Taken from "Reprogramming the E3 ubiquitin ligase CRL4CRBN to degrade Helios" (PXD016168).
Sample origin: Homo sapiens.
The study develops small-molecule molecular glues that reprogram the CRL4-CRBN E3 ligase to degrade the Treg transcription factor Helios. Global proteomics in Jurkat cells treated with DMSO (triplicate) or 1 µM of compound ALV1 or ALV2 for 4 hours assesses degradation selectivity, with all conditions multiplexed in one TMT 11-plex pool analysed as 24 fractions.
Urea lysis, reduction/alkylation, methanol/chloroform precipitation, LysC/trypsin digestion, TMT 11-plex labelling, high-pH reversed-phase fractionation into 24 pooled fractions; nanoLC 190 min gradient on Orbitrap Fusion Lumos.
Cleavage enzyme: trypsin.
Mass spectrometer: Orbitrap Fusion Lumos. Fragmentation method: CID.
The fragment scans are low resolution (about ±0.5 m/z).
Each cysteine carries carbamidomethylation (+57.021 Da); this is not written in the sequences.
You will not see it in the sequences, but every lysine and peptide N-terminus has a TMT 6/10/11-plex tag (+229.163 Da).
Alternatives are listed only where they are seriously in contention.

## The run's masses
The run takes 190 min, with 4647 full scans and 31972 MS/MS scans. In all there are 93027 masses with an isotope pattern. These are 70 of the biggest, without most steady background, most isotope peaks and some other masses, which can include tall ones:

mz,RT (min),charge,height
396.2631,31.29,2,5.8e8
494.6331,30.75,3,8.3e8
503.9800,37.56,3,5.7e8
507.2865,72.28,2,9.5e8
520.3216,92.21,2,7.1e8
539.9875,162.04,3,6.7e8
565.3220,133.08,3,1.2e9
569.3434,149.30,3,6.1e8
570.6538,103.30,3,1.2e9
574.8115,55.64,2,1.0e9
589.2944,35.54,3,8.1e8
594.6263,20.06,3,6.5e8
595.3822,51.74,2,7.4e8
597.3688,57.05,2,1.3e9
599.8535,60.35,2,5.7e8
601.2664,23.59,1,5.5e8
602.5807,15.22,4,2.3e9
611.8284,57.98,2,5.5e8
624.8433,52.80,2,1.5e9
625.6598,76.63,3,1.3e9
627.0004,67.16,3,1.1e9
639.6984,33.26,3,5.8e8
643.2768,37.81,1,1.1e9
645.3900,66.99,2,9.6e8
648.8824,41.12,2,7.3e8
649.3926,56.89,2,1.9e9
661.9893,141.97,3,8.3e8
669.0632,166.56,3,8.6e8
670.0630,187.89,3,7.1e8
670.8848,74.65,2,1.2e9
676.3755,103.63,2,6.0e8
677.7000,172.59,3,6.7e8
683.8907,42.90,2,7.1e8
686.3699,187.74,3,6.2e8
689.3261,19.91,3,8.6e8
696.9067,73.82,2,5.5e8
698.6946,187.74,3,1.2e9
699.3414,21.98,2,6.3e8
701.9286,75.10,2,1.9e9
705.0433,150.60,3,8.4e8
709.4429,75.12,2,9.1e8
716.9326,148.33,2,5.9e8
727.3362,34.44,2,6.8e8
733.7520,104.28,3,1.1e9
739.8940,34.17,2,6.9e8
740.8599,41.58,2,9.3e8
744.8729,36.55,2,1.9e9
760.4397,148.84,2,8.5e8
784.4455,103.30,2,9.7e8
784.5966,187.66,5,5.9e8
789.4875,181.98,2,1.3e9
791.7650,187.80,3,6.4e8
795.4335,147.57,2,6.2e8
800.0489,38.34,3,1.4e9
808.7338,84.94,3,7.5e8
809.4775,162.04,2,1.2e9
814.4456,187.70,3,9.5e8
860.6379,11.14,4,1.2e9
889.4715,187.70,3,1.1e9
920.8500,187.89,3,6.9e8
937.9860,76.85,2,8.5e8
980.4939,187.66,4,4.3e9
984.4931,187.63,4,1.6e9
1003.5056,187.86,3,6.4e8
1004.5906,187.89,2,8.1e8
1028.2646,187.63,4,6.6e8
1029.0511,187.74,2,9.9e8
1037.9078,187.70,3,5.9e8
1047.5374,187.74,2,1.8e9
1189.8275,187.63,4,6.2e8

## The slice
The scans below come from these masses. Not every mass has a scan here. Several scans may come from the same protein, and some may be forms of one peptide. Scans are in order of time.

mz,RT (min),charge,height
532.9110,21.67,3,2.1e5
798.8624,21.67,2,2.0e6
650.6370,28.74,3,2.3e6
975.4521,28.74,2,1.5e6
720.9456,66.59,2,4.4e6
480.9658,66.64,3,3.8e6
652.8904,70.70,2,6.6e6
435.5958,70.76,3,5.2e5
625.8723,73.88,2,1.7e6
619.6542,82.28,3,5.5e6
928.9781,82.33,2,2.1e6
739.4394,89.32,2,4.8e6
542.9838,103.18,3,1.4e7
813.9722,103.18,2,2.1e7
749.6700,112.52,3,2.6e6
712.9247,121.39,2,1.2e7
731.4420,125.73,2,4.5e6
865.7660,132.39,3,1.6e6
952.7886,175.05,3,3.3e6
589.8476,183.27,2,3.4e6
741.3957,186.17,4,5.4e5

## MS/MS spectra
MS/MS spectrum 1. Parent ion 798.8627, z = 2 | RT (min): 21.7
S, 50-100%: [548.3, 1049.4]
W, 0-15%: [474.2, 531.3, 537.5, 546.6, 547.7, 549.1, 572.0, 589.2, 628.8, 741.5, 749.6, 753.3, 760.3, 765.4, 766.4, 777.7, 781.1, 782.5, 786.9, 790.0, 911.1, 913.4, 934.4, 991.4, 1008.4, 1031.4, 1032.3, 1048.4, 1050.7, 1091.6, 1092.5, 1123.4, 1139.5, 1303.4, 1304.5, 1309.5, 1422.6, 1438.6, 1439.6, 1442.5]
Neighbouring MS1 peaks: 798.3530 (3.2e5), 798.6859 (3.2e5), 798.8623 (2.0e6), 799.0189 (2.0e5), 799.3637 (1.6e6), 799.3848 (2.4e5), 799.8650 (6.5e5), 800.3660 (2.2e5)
Rank 1: EDDCGQDPYIR, confident
Fragment matches:
b2 474.2
y4-NH3 531.3
y4 548.3
y4 M+1 549.1
b3 589.2
precursor-H2O^2 790.0
b6 934.4
y8 1008.4
b7 1049.4
y9 1123.4
b10 1422.6

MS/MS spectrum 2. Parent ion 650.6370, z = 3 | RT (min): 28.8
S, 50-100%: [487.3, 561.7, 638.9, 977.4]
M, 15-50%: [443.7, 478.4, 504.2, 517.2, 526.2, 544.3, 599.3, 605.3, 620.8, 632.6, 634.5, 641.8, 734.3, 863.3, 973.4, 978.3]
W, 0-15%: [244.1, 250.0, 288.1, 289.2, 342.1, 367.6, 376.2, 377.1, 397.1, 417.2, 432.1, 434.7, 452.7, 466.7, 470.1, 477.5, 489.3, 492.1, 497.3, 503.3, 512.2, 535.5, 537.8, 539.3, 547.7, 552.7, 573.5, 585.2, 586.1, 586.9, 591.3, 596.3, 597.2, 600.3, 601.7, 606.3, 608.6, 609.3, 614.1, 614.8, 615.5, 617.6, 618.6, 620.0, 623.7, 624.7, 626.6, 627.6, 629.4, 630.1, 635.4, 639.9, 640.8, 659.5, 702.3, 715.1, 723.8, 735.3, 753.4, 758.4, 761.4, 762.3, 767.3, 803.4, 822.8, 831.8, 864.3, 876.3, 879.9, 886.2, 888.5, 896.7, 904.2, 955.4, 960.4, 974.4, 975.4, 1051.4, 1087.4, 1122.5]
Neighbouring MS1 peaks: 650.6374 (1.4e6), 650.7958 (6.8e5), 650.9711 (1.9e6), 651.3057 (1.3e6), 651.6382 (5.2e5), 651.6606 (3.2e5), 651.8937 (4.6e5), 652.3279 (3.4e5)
Rank 1: M(ox)DLEENPDEQSEIR, confident
Fragment matches:
y2 288.1
y3 417.2
y8-H2O^2 478.4
y8^2 487.3
b6^2 489.3
b2 492.1
y4 504.2
y9^2 544.3
b3 605.3
b3 M+1 606.3
y10^2 608.6
b10^2 723.8
b4 734.3
b4 M+1 735.3
y6 761.4
y6 M+1 762.3
b11^2 767.3
b12-H2O^2 822.8
b12^2 831.8
b5 863.3
b5 M+1 864.3
y7 876.3
b13^2 888.5
y8-H2O 955.4
b6-NH3 960.4
y8 973.4
y8 M+1 974.4
b6 977.4
b6 M+1 978.3
y9 1087.4

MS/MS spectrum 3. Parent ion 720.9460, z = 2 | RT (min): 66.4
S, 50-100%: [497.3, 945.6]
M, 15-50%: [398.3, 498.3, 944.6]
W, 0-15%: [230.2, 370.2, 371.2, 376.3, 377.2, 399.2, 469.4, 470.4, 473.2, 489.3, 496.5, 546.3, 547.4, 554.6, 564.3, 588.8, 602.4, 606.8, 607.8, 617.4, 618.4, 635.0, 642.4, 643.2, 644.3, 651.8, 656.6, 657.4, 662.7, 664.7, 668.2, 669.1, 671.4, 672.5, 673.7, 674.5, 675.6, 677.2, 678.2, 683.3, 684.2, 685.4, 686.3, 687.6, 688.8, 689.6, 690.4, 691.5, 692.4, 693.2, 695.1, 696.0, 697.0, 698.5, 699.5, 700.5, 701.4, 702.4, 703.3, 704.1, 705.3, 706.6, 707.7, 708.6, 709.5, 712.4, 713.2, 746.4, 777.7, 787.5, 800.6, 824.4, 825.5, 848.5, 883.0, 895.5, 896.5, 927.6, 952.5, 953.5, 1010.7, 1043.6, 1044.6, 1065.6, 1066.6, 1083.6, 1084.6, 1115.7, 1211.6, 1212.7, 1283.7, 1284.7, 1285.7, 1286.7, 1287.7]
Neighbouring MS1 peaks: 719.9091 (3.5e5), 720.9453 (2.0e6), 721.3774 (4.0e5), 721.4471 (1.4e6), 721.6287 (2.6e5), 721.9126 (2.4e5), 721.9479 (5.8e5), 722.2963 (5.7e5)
Rank 1: PAVPETAGIK, confident
Fragment matches:
a2 370.2
y1 376.3
y1 M+1 377.2
b2 398.3
b2 M+1 399.2
a3 469.4
y2 489.3
b3 497.3
y3 546.3
y4 617.4
y4 M+1 618.4
y5-H2O 700.5
b5-H2O 705.3
y7 944.6
y8 1043.6
b9 1065.6

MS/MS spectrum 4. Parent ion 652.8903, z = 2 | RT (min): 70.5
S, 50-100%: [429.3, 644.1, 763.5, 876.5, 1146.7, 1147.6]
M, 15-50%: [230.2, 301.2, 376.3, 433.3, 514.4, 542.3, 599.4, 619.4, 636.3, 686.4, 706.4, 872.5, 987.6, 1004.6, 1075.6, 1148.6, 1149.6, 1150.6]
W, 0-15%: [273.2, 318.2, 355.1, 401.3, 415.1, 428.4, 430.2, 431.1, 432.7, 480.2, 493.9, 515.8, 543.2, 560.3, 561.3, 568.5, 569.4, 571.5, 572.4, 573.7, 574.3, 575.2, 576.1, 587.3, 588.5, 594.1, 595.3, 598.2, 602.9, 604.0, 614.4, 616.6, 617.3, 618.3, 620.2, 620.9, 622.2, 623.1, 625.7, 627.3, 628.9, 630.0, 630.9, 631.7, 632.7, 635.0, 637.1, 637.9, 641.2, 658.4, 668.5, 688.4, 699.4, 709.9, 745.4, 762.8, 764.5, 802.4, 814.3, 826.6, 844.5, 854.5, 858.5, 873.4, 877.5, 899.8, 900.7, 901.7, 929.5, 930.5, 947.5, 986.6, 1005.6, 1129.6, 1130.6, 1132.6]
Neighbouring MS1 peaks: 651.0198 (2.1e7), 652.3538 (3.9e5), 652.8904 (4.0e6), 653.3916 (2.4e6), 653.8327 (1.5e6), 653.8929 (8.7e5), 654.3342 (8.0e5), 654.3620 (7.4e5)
Rank 1: AQLGSWGK, confident
Fragment matches:
a1 273.2
b1 301.2
y1 376.3
a2 401.3
b2 429.3
b2 M+1 430.2
y2 433.3
a3 514.4
b3 542.3
b3 M+1 543.2
b4 599.4
y3 619.4
y3 M+1 620.2
precursor-H2O^2 644.1
a5 658.4
b5-H2O 668.5
b5 686.4
y4-H2O 688.4
y4 706.4
y5-H2O 745.4
y5 763.5
y5 M+1 764.5
a6 844.5
b6-H2O 854.5
b6 872.5
b6 M+1 873.4
y6 876.5
y6 M+1 877.5
b7 929.5
b7 M+1 930.5
y7-H2O 986.6
y7-NH3 987.6
y7 1004.6
y7 M+1 1005.6

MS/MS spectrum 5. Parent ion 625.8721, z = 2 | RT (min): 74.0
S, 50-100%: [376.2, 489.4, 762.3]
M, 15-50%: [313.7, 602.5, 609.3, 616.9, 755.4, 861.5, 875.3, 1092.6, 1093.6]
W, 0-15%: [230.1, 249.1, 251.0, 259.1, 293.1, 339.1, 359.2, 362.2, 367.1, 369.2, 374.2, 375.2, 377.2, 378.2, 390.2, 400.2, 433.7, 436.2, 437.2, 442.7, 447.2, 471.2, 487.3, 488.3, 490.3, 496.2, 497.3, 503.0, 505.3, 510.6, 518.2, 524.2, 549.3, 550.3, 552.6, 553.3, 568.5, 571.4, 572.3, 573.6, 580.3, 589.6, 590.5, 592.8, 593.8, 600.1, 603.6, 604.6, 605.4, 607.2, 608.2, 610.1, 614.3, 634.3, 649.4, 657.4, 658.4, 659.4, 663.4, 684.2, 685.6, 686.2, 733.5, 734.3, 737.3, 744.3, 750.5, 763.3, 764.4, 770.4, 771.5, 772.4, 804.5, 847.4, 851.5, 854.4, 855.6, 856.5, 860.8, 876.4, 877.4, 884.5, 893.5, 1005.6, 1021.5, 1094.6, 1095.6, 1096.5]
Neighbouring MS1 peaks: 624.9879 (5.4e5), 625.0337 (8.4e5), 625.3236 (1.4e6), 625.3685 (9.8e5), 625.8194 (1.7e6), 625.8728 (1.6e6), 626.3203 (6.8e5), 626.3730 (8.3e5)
Rank 1: CGAMILK, confident
Fragment matches:
y1-NH3 359.2
a1 362.2
y1 376.2
y1 M+1 377.2
b1 390.2
b2 447.2
y2 489.4
b3 518.2
y3 602.5
y3 M+1 603.6
precursor-H2O^2 616.9
b4 649.4
y4 733.5
b5-H2O 744.3
b5 762.3
b5 M+1 763.3
y5 804.5
y6 861.5
b6 875.3
b6 M+1 876.4

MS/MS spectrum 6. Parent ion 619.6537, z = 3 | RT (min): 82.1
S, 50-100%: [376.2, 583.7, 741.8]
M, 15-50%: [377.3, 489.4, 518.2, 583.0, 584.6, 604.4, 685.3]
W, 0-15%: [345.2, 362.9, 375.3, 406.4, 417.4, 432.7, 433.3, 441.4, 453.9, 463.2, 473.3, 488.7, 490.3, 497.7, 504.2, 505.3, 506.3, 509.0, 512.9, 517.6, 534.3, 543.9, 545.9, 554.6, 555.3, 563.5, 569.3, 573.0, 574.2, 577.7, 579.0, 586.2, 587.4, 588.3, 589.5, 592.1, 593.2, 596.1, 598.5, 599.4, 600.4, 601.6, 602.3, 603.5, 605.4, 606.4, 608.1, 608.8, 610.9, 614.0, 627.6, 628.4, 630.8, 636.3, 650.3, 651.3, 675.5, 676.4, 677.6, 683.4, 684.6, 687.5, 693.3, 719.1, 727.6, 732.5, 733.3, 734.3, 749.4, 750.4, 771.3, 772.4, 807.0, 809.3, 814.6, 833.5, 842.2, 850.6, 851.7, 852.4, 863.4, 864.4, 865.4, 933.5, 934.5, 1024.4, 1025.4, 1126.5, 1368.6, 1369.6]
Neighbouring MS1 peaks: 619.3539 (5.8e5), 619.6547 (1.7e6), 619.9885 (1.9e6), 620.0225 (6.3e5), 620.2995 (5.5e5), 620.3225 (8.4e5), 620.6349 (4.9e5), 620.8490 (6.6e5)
Rank 1: GDTFVDCTGADIK, confident
Fragment matches:
y1 376.2
y1 M+1 377.3
y6^2 417.4
y2 489.4
b8^2 563.5
b9-H2O^2 583.0
b9^2 592.1
y3 604.4
y3 M+1 605.4
b10^2 627.6
b4 650.3
y4 675.5
b11^2 684.6
y5 732.5
b12^2 741.8
b5 749.4
y6 833.5
b6 864.4
b6 M+1 865.4
b7 1024.4
b11 1368.6

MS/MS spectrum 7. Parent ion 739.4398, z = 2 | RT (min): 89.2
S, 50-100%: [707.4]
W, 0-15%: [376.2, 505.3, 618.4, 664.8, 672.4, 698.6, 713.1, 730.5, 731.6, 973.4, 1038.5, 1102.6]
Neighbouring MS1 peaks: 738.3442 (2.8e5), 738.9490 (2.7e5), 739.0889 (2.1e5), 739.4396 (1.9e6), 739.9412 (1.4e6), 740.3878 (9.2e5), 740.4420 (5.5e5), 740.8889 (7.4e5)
Rank 1: EQM(ox)LLLEK, fairly confident
Fragment matches:
y1 376.2
y2 505.3
y3 618.4

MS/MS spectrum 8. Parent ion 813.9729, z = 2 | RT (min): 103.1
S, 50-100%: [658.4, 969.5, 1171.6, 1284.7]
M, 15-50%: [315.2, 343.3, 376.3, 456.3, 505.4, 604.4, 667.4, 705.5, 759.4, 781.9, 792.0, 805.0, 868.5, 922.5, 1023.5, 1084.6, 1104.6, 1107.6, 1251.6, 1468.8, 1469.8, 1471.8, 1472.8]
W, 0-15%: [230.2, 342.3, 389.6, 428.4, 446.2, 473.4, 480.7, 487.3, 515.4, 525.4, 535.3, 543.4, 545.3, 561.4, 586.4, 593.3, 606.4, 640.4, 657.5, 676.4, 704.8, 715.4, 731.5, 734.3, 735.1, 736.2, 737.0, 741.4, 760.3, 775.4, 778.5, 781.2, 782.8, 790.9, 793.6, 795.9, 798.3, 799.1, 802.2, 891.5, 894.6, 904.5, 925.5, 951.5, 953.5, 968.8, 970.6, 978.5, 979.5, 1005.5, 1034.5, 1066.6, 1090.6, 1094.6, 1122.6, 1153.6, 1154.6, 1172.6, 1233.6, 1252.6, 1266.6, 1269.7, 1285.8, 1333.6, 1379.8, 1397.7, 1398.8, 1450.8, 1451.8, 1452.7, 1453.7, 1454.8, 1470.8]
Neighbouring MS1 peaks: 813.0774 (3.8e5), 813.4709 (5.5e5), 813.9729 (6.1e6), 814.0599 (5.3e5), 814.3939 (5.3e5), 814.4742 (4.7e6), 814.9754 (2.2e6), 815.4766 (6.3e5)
Rank 1: ILSDTYTVEK, confident
Fragment matches:
a1 315.2
b1 343.3
y1 376.3
a2 428.4
b2 456.3
y2-H2O 487.3
y2 505.4
a3 515.4
b3-H2O 525.4
b3 543.4
y3 604.4
b4-H2O 640.4
b4 658.4
y4 705.5
a5 731.5
b5-H2O 741.4
b5 759.4
b5 M+1 760.3
precursor-H2O^2 805.0
y5 868.5
a6 894.6
b6-H2O 904.5
b6 922.5
y6-H2O 951.5
y6 969.5
y6 M+1 970.6
b7-H2O 1005.5
b7 1023.5
y7-H2O 1066.6
y7 1084.6
b8-H2O 1104.6
b8 1122.6
y8-H2O 1153.6
y8-NH3 1154.6
y8 1171.6
y8 M+1 1172.6
b9 1251.6
b9 M+1 1252.6
y9-H2O 1266.6
y9 1284.7
y9 M+1 1285.8

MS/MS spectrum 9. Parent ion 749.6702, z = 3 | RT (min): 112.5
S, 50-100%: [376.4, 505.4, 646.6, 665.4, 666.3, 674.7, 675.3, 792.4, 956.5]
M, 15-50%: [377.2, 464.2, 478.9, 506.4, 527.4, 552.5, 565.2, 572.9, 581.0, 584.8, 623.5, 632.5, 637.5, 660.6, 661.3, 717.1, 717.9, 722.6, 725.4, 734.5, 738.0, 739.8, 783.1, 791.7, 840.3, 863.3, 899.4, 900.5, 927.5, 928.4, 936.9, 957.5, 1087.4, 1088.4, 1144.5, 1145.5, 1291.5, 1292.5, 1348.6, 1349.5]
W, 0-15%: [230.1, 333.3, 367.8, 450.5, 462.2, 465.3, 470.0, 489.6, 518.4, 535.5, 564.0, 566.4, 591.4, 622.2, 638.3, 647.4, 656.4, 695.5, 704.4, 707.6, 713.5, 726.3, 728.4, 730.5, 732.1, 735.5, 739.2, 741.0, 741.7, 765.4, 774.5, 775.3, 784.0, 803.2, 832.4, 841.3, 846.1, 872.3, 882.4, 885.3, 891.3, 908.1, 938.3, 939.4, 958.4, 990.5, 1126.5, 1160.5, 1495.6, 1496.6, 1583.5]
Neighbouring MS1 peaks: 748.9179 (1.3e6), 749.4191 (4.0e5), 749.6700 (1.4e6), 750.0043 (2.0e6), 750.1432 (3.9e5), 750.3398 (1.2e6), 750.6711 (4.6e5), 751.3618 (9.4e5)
Rank 1: SFTCDSCGFGFSCEK, confident
Fragment matches:
y3^2 333.3
y1 376.4
y1 M+1 377.2
y5^2 450.5
b2 464.2
b2 M+1 465.3
y6^2 478.9
y2 505.4
y2 M+1 506.4
b7-H2O^2 535.5
y7^2 552.5
b8^2 572.9
y8^2 581.0
b9-H2O^2 637.5
b9^2 646.6
y3-H2O 647.4
y9^2 660.6
y3 665.4
b10^2 674.7
y10-H2O^2 695.5
y10^2 704.4
b4 725.4
b4 M+1 726.3
y4-H2O 734.5
y4-H2O M+1 735.5
b12-H2O^2 783.1
y5-NH3 882.4
y5 or a6 899.4
b6 927.5
b6 M+1 928.4
y6 956.5
b7 1087.4
b7 M+1 1088.4
b8-H2O 1126.5
b8 1144.5
y8 1160.5
b9 1291.5
b10 1348.6
b11 1495.6

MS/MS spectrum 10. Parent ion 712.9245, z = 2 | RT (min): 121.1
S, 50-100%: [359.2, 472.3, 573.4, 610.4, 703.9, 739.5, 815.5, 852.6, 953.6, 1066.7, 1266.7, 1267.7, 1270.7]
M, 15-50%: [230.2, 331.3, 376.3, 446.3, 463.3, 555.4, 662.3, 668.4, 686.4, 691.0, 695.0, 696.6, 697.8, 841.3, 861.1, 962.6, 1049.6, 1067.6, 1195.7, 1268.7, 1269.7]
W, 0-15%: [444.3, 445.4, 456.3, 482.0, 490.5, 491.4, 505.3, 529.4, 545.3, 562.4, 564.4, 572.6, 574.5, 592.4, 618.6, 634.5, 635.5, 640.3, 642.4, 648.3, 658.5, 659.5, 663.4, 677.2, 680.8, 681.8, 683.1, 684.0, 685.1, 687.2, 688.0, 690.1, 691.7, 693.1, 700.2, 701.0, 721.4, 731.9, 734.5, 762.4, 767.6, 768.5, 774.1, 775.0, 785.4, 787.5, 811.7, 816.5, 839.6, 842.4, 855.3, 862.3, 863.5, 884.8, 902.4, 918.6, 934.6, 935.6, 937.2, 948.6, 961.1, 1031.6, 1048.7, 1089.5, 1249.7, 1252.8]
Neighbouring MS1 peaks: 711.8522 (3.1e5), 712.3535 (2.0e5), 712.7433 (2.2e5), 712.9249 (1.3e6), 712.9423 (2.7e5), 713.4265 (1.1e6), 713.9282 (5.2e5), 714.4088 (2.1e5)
Rank 1: ELTIEFSK, confident
Fragment matches:
a1 331.3
b1 359.2
y1 376.3
a2 444.3
y2-NH3 446.3
y2 463.3
b2 472.3
a3 545.3
b3-H2O 555.4
b3 573.4
b3 M+1 574.5
y3-H2O 592.4
y3 610.4
a4 658.5
b4-H2O 668.4
b4 686.4
precursor-H2O^2 703.9
y4 739.5
a5 787.5
b5 815.5
b5 M+1 816.5
y5 852.6
a6 934.6
y6-H2O 935.6
y6 953.6
b6 962.6
b7-H2O 1031.6
y7-H2O 1048.7
b7 1049.6
y7 1066.7
y7 M+1 1067.6

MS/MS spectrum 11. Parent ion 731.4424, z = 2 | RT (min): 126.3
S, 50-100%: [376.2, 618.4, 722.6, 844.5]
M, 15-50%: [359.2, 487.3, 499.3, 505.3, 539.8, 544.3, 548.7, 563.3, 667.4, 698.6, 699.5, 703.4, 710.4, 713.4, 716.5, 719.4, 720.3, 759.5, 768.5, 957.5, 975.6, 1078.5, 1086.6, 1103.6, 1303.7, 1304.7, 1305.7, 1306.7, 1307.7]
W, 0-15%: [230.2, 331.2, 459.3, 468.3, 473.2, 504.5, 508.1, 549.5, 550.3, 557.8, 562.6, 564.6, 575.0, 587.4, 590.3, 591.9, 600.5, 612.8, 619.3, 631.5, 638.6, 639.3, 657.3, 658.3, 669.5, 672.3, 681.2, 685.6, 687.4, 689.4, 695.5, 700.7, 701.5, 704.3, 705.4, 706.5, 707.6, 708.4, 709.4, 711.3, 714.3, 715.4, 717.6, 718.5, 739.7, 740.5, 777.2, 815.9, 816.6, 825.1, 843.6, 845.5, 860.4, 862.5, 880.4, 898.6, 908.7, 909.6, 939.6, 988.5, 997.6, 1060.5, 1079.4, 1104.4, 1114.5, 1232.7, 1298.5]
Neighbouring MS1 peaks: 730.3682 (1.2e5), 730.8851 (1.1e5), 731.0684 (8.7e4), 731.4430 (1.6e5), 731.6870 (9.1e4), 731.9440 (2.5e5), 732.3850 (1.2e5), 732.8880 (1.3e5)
Compared with scan 7, the neutral mass is about 15.99 Da lighter. Shared peaks include scan 7's y1, y2 and y3.
Rank 1: EQMLLLEK, confident
Fragment matches:
a1 331.2
b1 359.2
y1 376.2
a2 459.3
b2 487.3
y2 505.3
a3 590.3
y3 618.4
y3 M+1 619.3
a4 703.4
b4-H2O 713.4
b4-H2O M+1 714.3
precursor-H2O^2 722.6
y5 844.5
y5 M+1 845.5
b6-H2O 939.6
b6 957.5
y6 975.6
b7 1086.6
y7 1103.6

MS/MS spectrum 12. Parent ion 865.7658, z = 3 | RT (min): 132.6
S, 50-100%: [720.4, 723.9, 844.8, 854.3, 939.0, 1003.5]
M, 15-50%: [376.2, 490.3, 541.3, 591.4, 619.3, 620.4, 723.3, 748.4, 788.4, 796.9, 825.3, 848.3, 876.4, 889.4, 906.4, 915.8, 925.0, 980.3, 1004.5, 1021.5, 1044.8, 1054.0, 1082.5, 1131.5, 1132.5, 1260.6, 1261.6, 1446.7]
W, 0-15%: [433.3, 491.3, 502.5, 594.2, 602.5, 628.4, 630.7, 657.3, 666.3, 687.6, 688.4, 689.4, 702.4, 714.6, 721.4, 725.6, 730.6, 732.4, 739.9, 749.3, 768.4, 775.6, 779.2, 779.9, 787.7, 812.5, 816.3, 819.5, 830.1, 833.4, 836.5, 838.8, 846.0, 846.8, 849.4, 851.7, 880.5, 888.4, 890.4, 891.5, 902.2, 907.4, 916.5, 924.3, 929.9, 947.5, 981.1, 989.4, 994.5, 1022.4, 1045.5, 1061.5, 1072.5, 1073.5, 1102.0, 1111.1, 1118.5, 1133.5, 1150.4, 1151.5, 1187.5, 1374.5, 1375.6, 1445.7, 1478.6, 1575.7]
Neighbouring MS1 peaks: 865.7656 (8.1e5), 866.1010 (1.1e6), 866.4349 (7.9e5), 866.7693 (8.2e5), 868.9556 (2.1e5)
Rank 1: PTIFSDLQENAEDGTEENK, confident
Fragment matches:
y1 376.2
y2 490.3
y2 M+1 491.3
b3 541.3
y3 619.3
y3 M+1 620.4
b4 688.4
b4 M+1 689.4
b11-H2O^2 714.6
b11^2 723.3
y4 748.4
y4 M+1 749.3
b5 775.6
y12^2 796.9
b13-H2O^2 836.5
y6-H2O 888.4
y6-NH3 889.4
y6 906.4
y6 M+1 907.4
b15^2 924.3
b16^2 989.4
b7 1003.5
b7 M+1 1004.5
y7 1021.5
y7 M+1 1022.4
b8 1131.5
y8-H2O 1132.5
y8 1150.4
y8 M+1 1151.5
b9 1260.6
b11 1445.7
y11-H2O 1446.7
y12-NH3 1575.7

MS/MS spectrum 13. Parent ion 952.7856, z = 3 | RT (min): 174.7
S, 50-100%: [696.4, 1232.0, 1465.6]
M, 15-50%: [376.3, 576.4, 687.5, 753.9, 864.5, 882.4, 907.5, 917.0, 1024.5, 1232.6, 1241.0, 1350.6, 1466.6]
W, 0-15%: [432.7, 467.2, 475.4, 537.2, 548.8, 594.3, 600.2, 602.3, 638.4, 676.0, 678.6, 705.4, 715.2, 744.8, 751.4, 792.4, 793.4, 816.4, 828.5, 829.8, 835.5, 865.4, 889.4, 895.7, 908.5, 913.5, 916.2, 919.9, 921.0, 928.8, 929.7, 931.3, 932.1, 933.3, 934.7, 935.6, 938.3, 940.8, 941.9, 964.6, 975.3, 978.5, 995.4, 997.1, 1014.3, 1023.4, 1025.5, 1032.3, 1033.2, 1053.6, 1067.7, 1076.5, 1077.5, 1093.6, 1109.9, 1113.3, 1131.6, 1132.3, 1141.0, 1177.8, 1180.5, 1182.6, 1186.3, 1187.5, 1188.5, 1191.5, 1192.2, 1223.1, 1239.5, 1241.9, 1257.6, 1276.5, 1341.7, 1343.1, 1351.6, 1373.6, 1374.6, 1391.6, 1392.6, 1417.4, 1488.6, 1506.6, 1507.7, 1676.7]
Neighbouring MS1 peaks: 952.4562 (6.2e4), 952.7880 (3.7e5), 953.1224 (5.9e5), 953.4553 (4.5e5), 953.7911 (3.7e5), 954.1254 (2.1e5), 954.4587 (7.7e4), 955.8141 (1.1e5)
Rank 1: CFTLLCYYDPNSDADSETVK, confident
Fragment matches:
y1 376.3
y2 475.4
b2 537.2
y3 576.4
b3 638.4
y11-H2O^2 or y4-H2O 687.5
y11^2 696.4
y4 705.4
b4 751.4
y12^2 753.9
y5 792.4
y5 M+1 793.4
y13^2 835.5
b5 864.5
b5 M+1 865.4
b12^2 882.4
y6 907.5
y6 M+1 908.5
y14^2 917.0
y7 978.5
y15^2 997.1
b6 1024.5
b6 M+1 1025.5
y16^2 1053.6
b16^2 or y8-NH3 1076.5
y8 1093.6
b17^2 1141.0
y9 1180.5
b18-H2O^2 1182.6
b7 1187.5
b7 M+1 1188.5
b18^2 1191.5
b19-H2O^2 1232.0
b19^2 1241.0
b8 1350.6
b8 M+1 1351.6
y11-H2O 1373.6
y11 1391.6
y11 M+1 1392.6
b9 1465.6
b9 M+1 1466.6
y12 1506.6
y12 M+1 1507.7
b11 1676.7

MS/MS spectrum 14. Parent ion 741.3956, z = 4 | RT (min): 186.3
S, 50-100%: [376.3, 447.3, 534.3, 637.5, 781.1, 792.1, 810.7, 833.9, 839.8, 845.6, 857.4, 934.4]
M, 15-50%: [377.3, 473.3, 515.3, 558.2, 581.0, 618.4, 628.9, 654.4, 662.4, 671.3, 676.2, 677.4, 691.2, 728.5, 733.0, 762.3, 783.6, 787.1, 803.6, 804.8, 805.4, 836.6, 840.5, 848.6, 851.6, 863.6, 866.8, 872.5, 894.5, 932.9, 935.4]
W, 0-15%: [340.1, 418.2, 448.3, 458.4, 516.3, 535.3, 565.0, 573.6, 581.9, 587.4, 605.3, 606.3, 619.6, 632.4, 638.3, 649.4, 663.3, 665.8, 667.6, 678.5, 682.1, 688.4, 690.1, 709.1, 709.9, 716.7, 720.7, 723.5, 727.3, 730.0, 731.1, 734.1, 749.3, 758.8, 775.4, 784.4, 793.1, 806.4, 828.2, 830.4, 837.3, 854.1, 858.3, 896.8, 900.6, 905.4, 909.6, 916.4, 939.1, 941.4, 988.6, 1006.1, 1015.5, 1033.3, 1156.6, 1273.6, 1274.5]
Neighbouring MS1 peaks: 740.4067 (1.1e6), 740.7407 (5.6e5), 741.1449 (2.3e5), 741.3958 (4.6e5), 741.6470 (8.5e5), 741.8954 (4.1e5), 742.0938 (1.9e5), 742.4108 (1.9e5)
Rank 1: QFIDSNPNQPLVILEM(ox)ESGASAK, confident
Fragment matches:
y1 376.3
y1 M+1 377.3
y2 447.3
y2 M+1 448.3
y3 534.3
y3 M+1 535.3
y4-H2O 587.4
y4 605.3
b3 618.4
b9^2 637.5
y5 662.4
y5 M+1 663.3
y6 749.3
b12^2 792.1
y14^2 845.6
b13^2 848.6
y15^2 909.6
b6-H2O 916.4
b6 934.4
b6 M+1 935.4
y17^2 1015.5
b9 1273.6
b9 M+1 1274.5

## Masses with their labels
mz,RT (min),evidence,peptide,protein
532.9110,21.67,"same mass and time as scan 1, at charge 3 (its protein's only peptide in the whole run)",EDDCGQDPYIR,Mgu (rests on one peptide)
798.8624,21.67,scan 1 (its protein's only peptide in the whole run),EDDCGQDPYIR,Mgu (rests on one peptide)
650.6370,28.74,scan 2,M(ox)DLEENPDEQSEIR,ZBTB1
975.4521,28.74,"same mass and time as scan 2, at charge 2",M(ox)DLEENPDEQSEIR,ZBTB1
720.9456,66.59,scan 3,PAVPETAGIK,DMAP1
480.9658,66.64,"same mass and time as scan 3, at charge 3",PAVPETAGIK,DMAP1
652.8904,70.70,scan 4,AQLGSWGK,EIF4G3
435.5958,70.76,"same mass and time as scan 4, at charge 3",AQLGSWGK,EIF4G3
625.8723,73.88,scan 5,CGAMILK,HAUS4
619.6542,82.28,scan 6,GDTFVDCTGADIK,SHCBP1
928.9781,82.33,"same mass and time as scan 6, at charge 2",GDTFVDCTGADIK,SHCBP1
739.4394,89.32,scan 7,EQM(ox)LLLEK,HAUS4
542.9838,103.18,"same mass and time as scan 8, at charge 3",ILSDTYTVEK,HAUS4
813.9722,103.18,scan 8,ILSDTYTVEK,HAUS4
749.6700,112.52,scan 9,SFTCDSCGFGFSCEK,ZBTB1
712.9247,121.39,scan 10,ELTIEFSK,EIF4G3
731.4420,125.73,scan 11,EQMLLLEK,HAUS4
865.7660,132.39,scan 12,PTIFSDLQENAEDGTEENK,SHCBP1
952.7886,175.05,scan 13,CFTLLCYYDPNSDADSETVK,HAUS4
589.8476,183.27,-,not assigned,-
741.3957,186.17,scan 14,QFIDSNPNQPLVILEM(ox)ESGASAK,AARS1

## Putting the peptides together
- Scans 2 and 9: 2 peptides of Zinc finger and BTB domain-containing protein 1 (ZBTB1, Q9Y2K1). These scans cover residues 215-229 and 488-501 of its 713 residues.
- Scans 4 and 10: 2 peptides of Eukaryotic translation initiation factor 4 gamma 3 (EIF4G3, O43432). These scans cover residues 1070-1077 and 1337-1344 of its 1585 residues.
- Scans 5, 7, 8, 11 and 13: 4 peptides of HAUS augmin-like complex subunit 4 (HAUS4, Q9H6D7). These scans cover residues 176-195, 222-229, 272-278 and 286-295 of its 363 residues.
- Scans 6 and 12: 2 peptides of SHC SH2 domain-binding protein 1 (SHCBP1, Q8NEM2). These scans cover residues 420-432 and 549-567 of its 672 residues.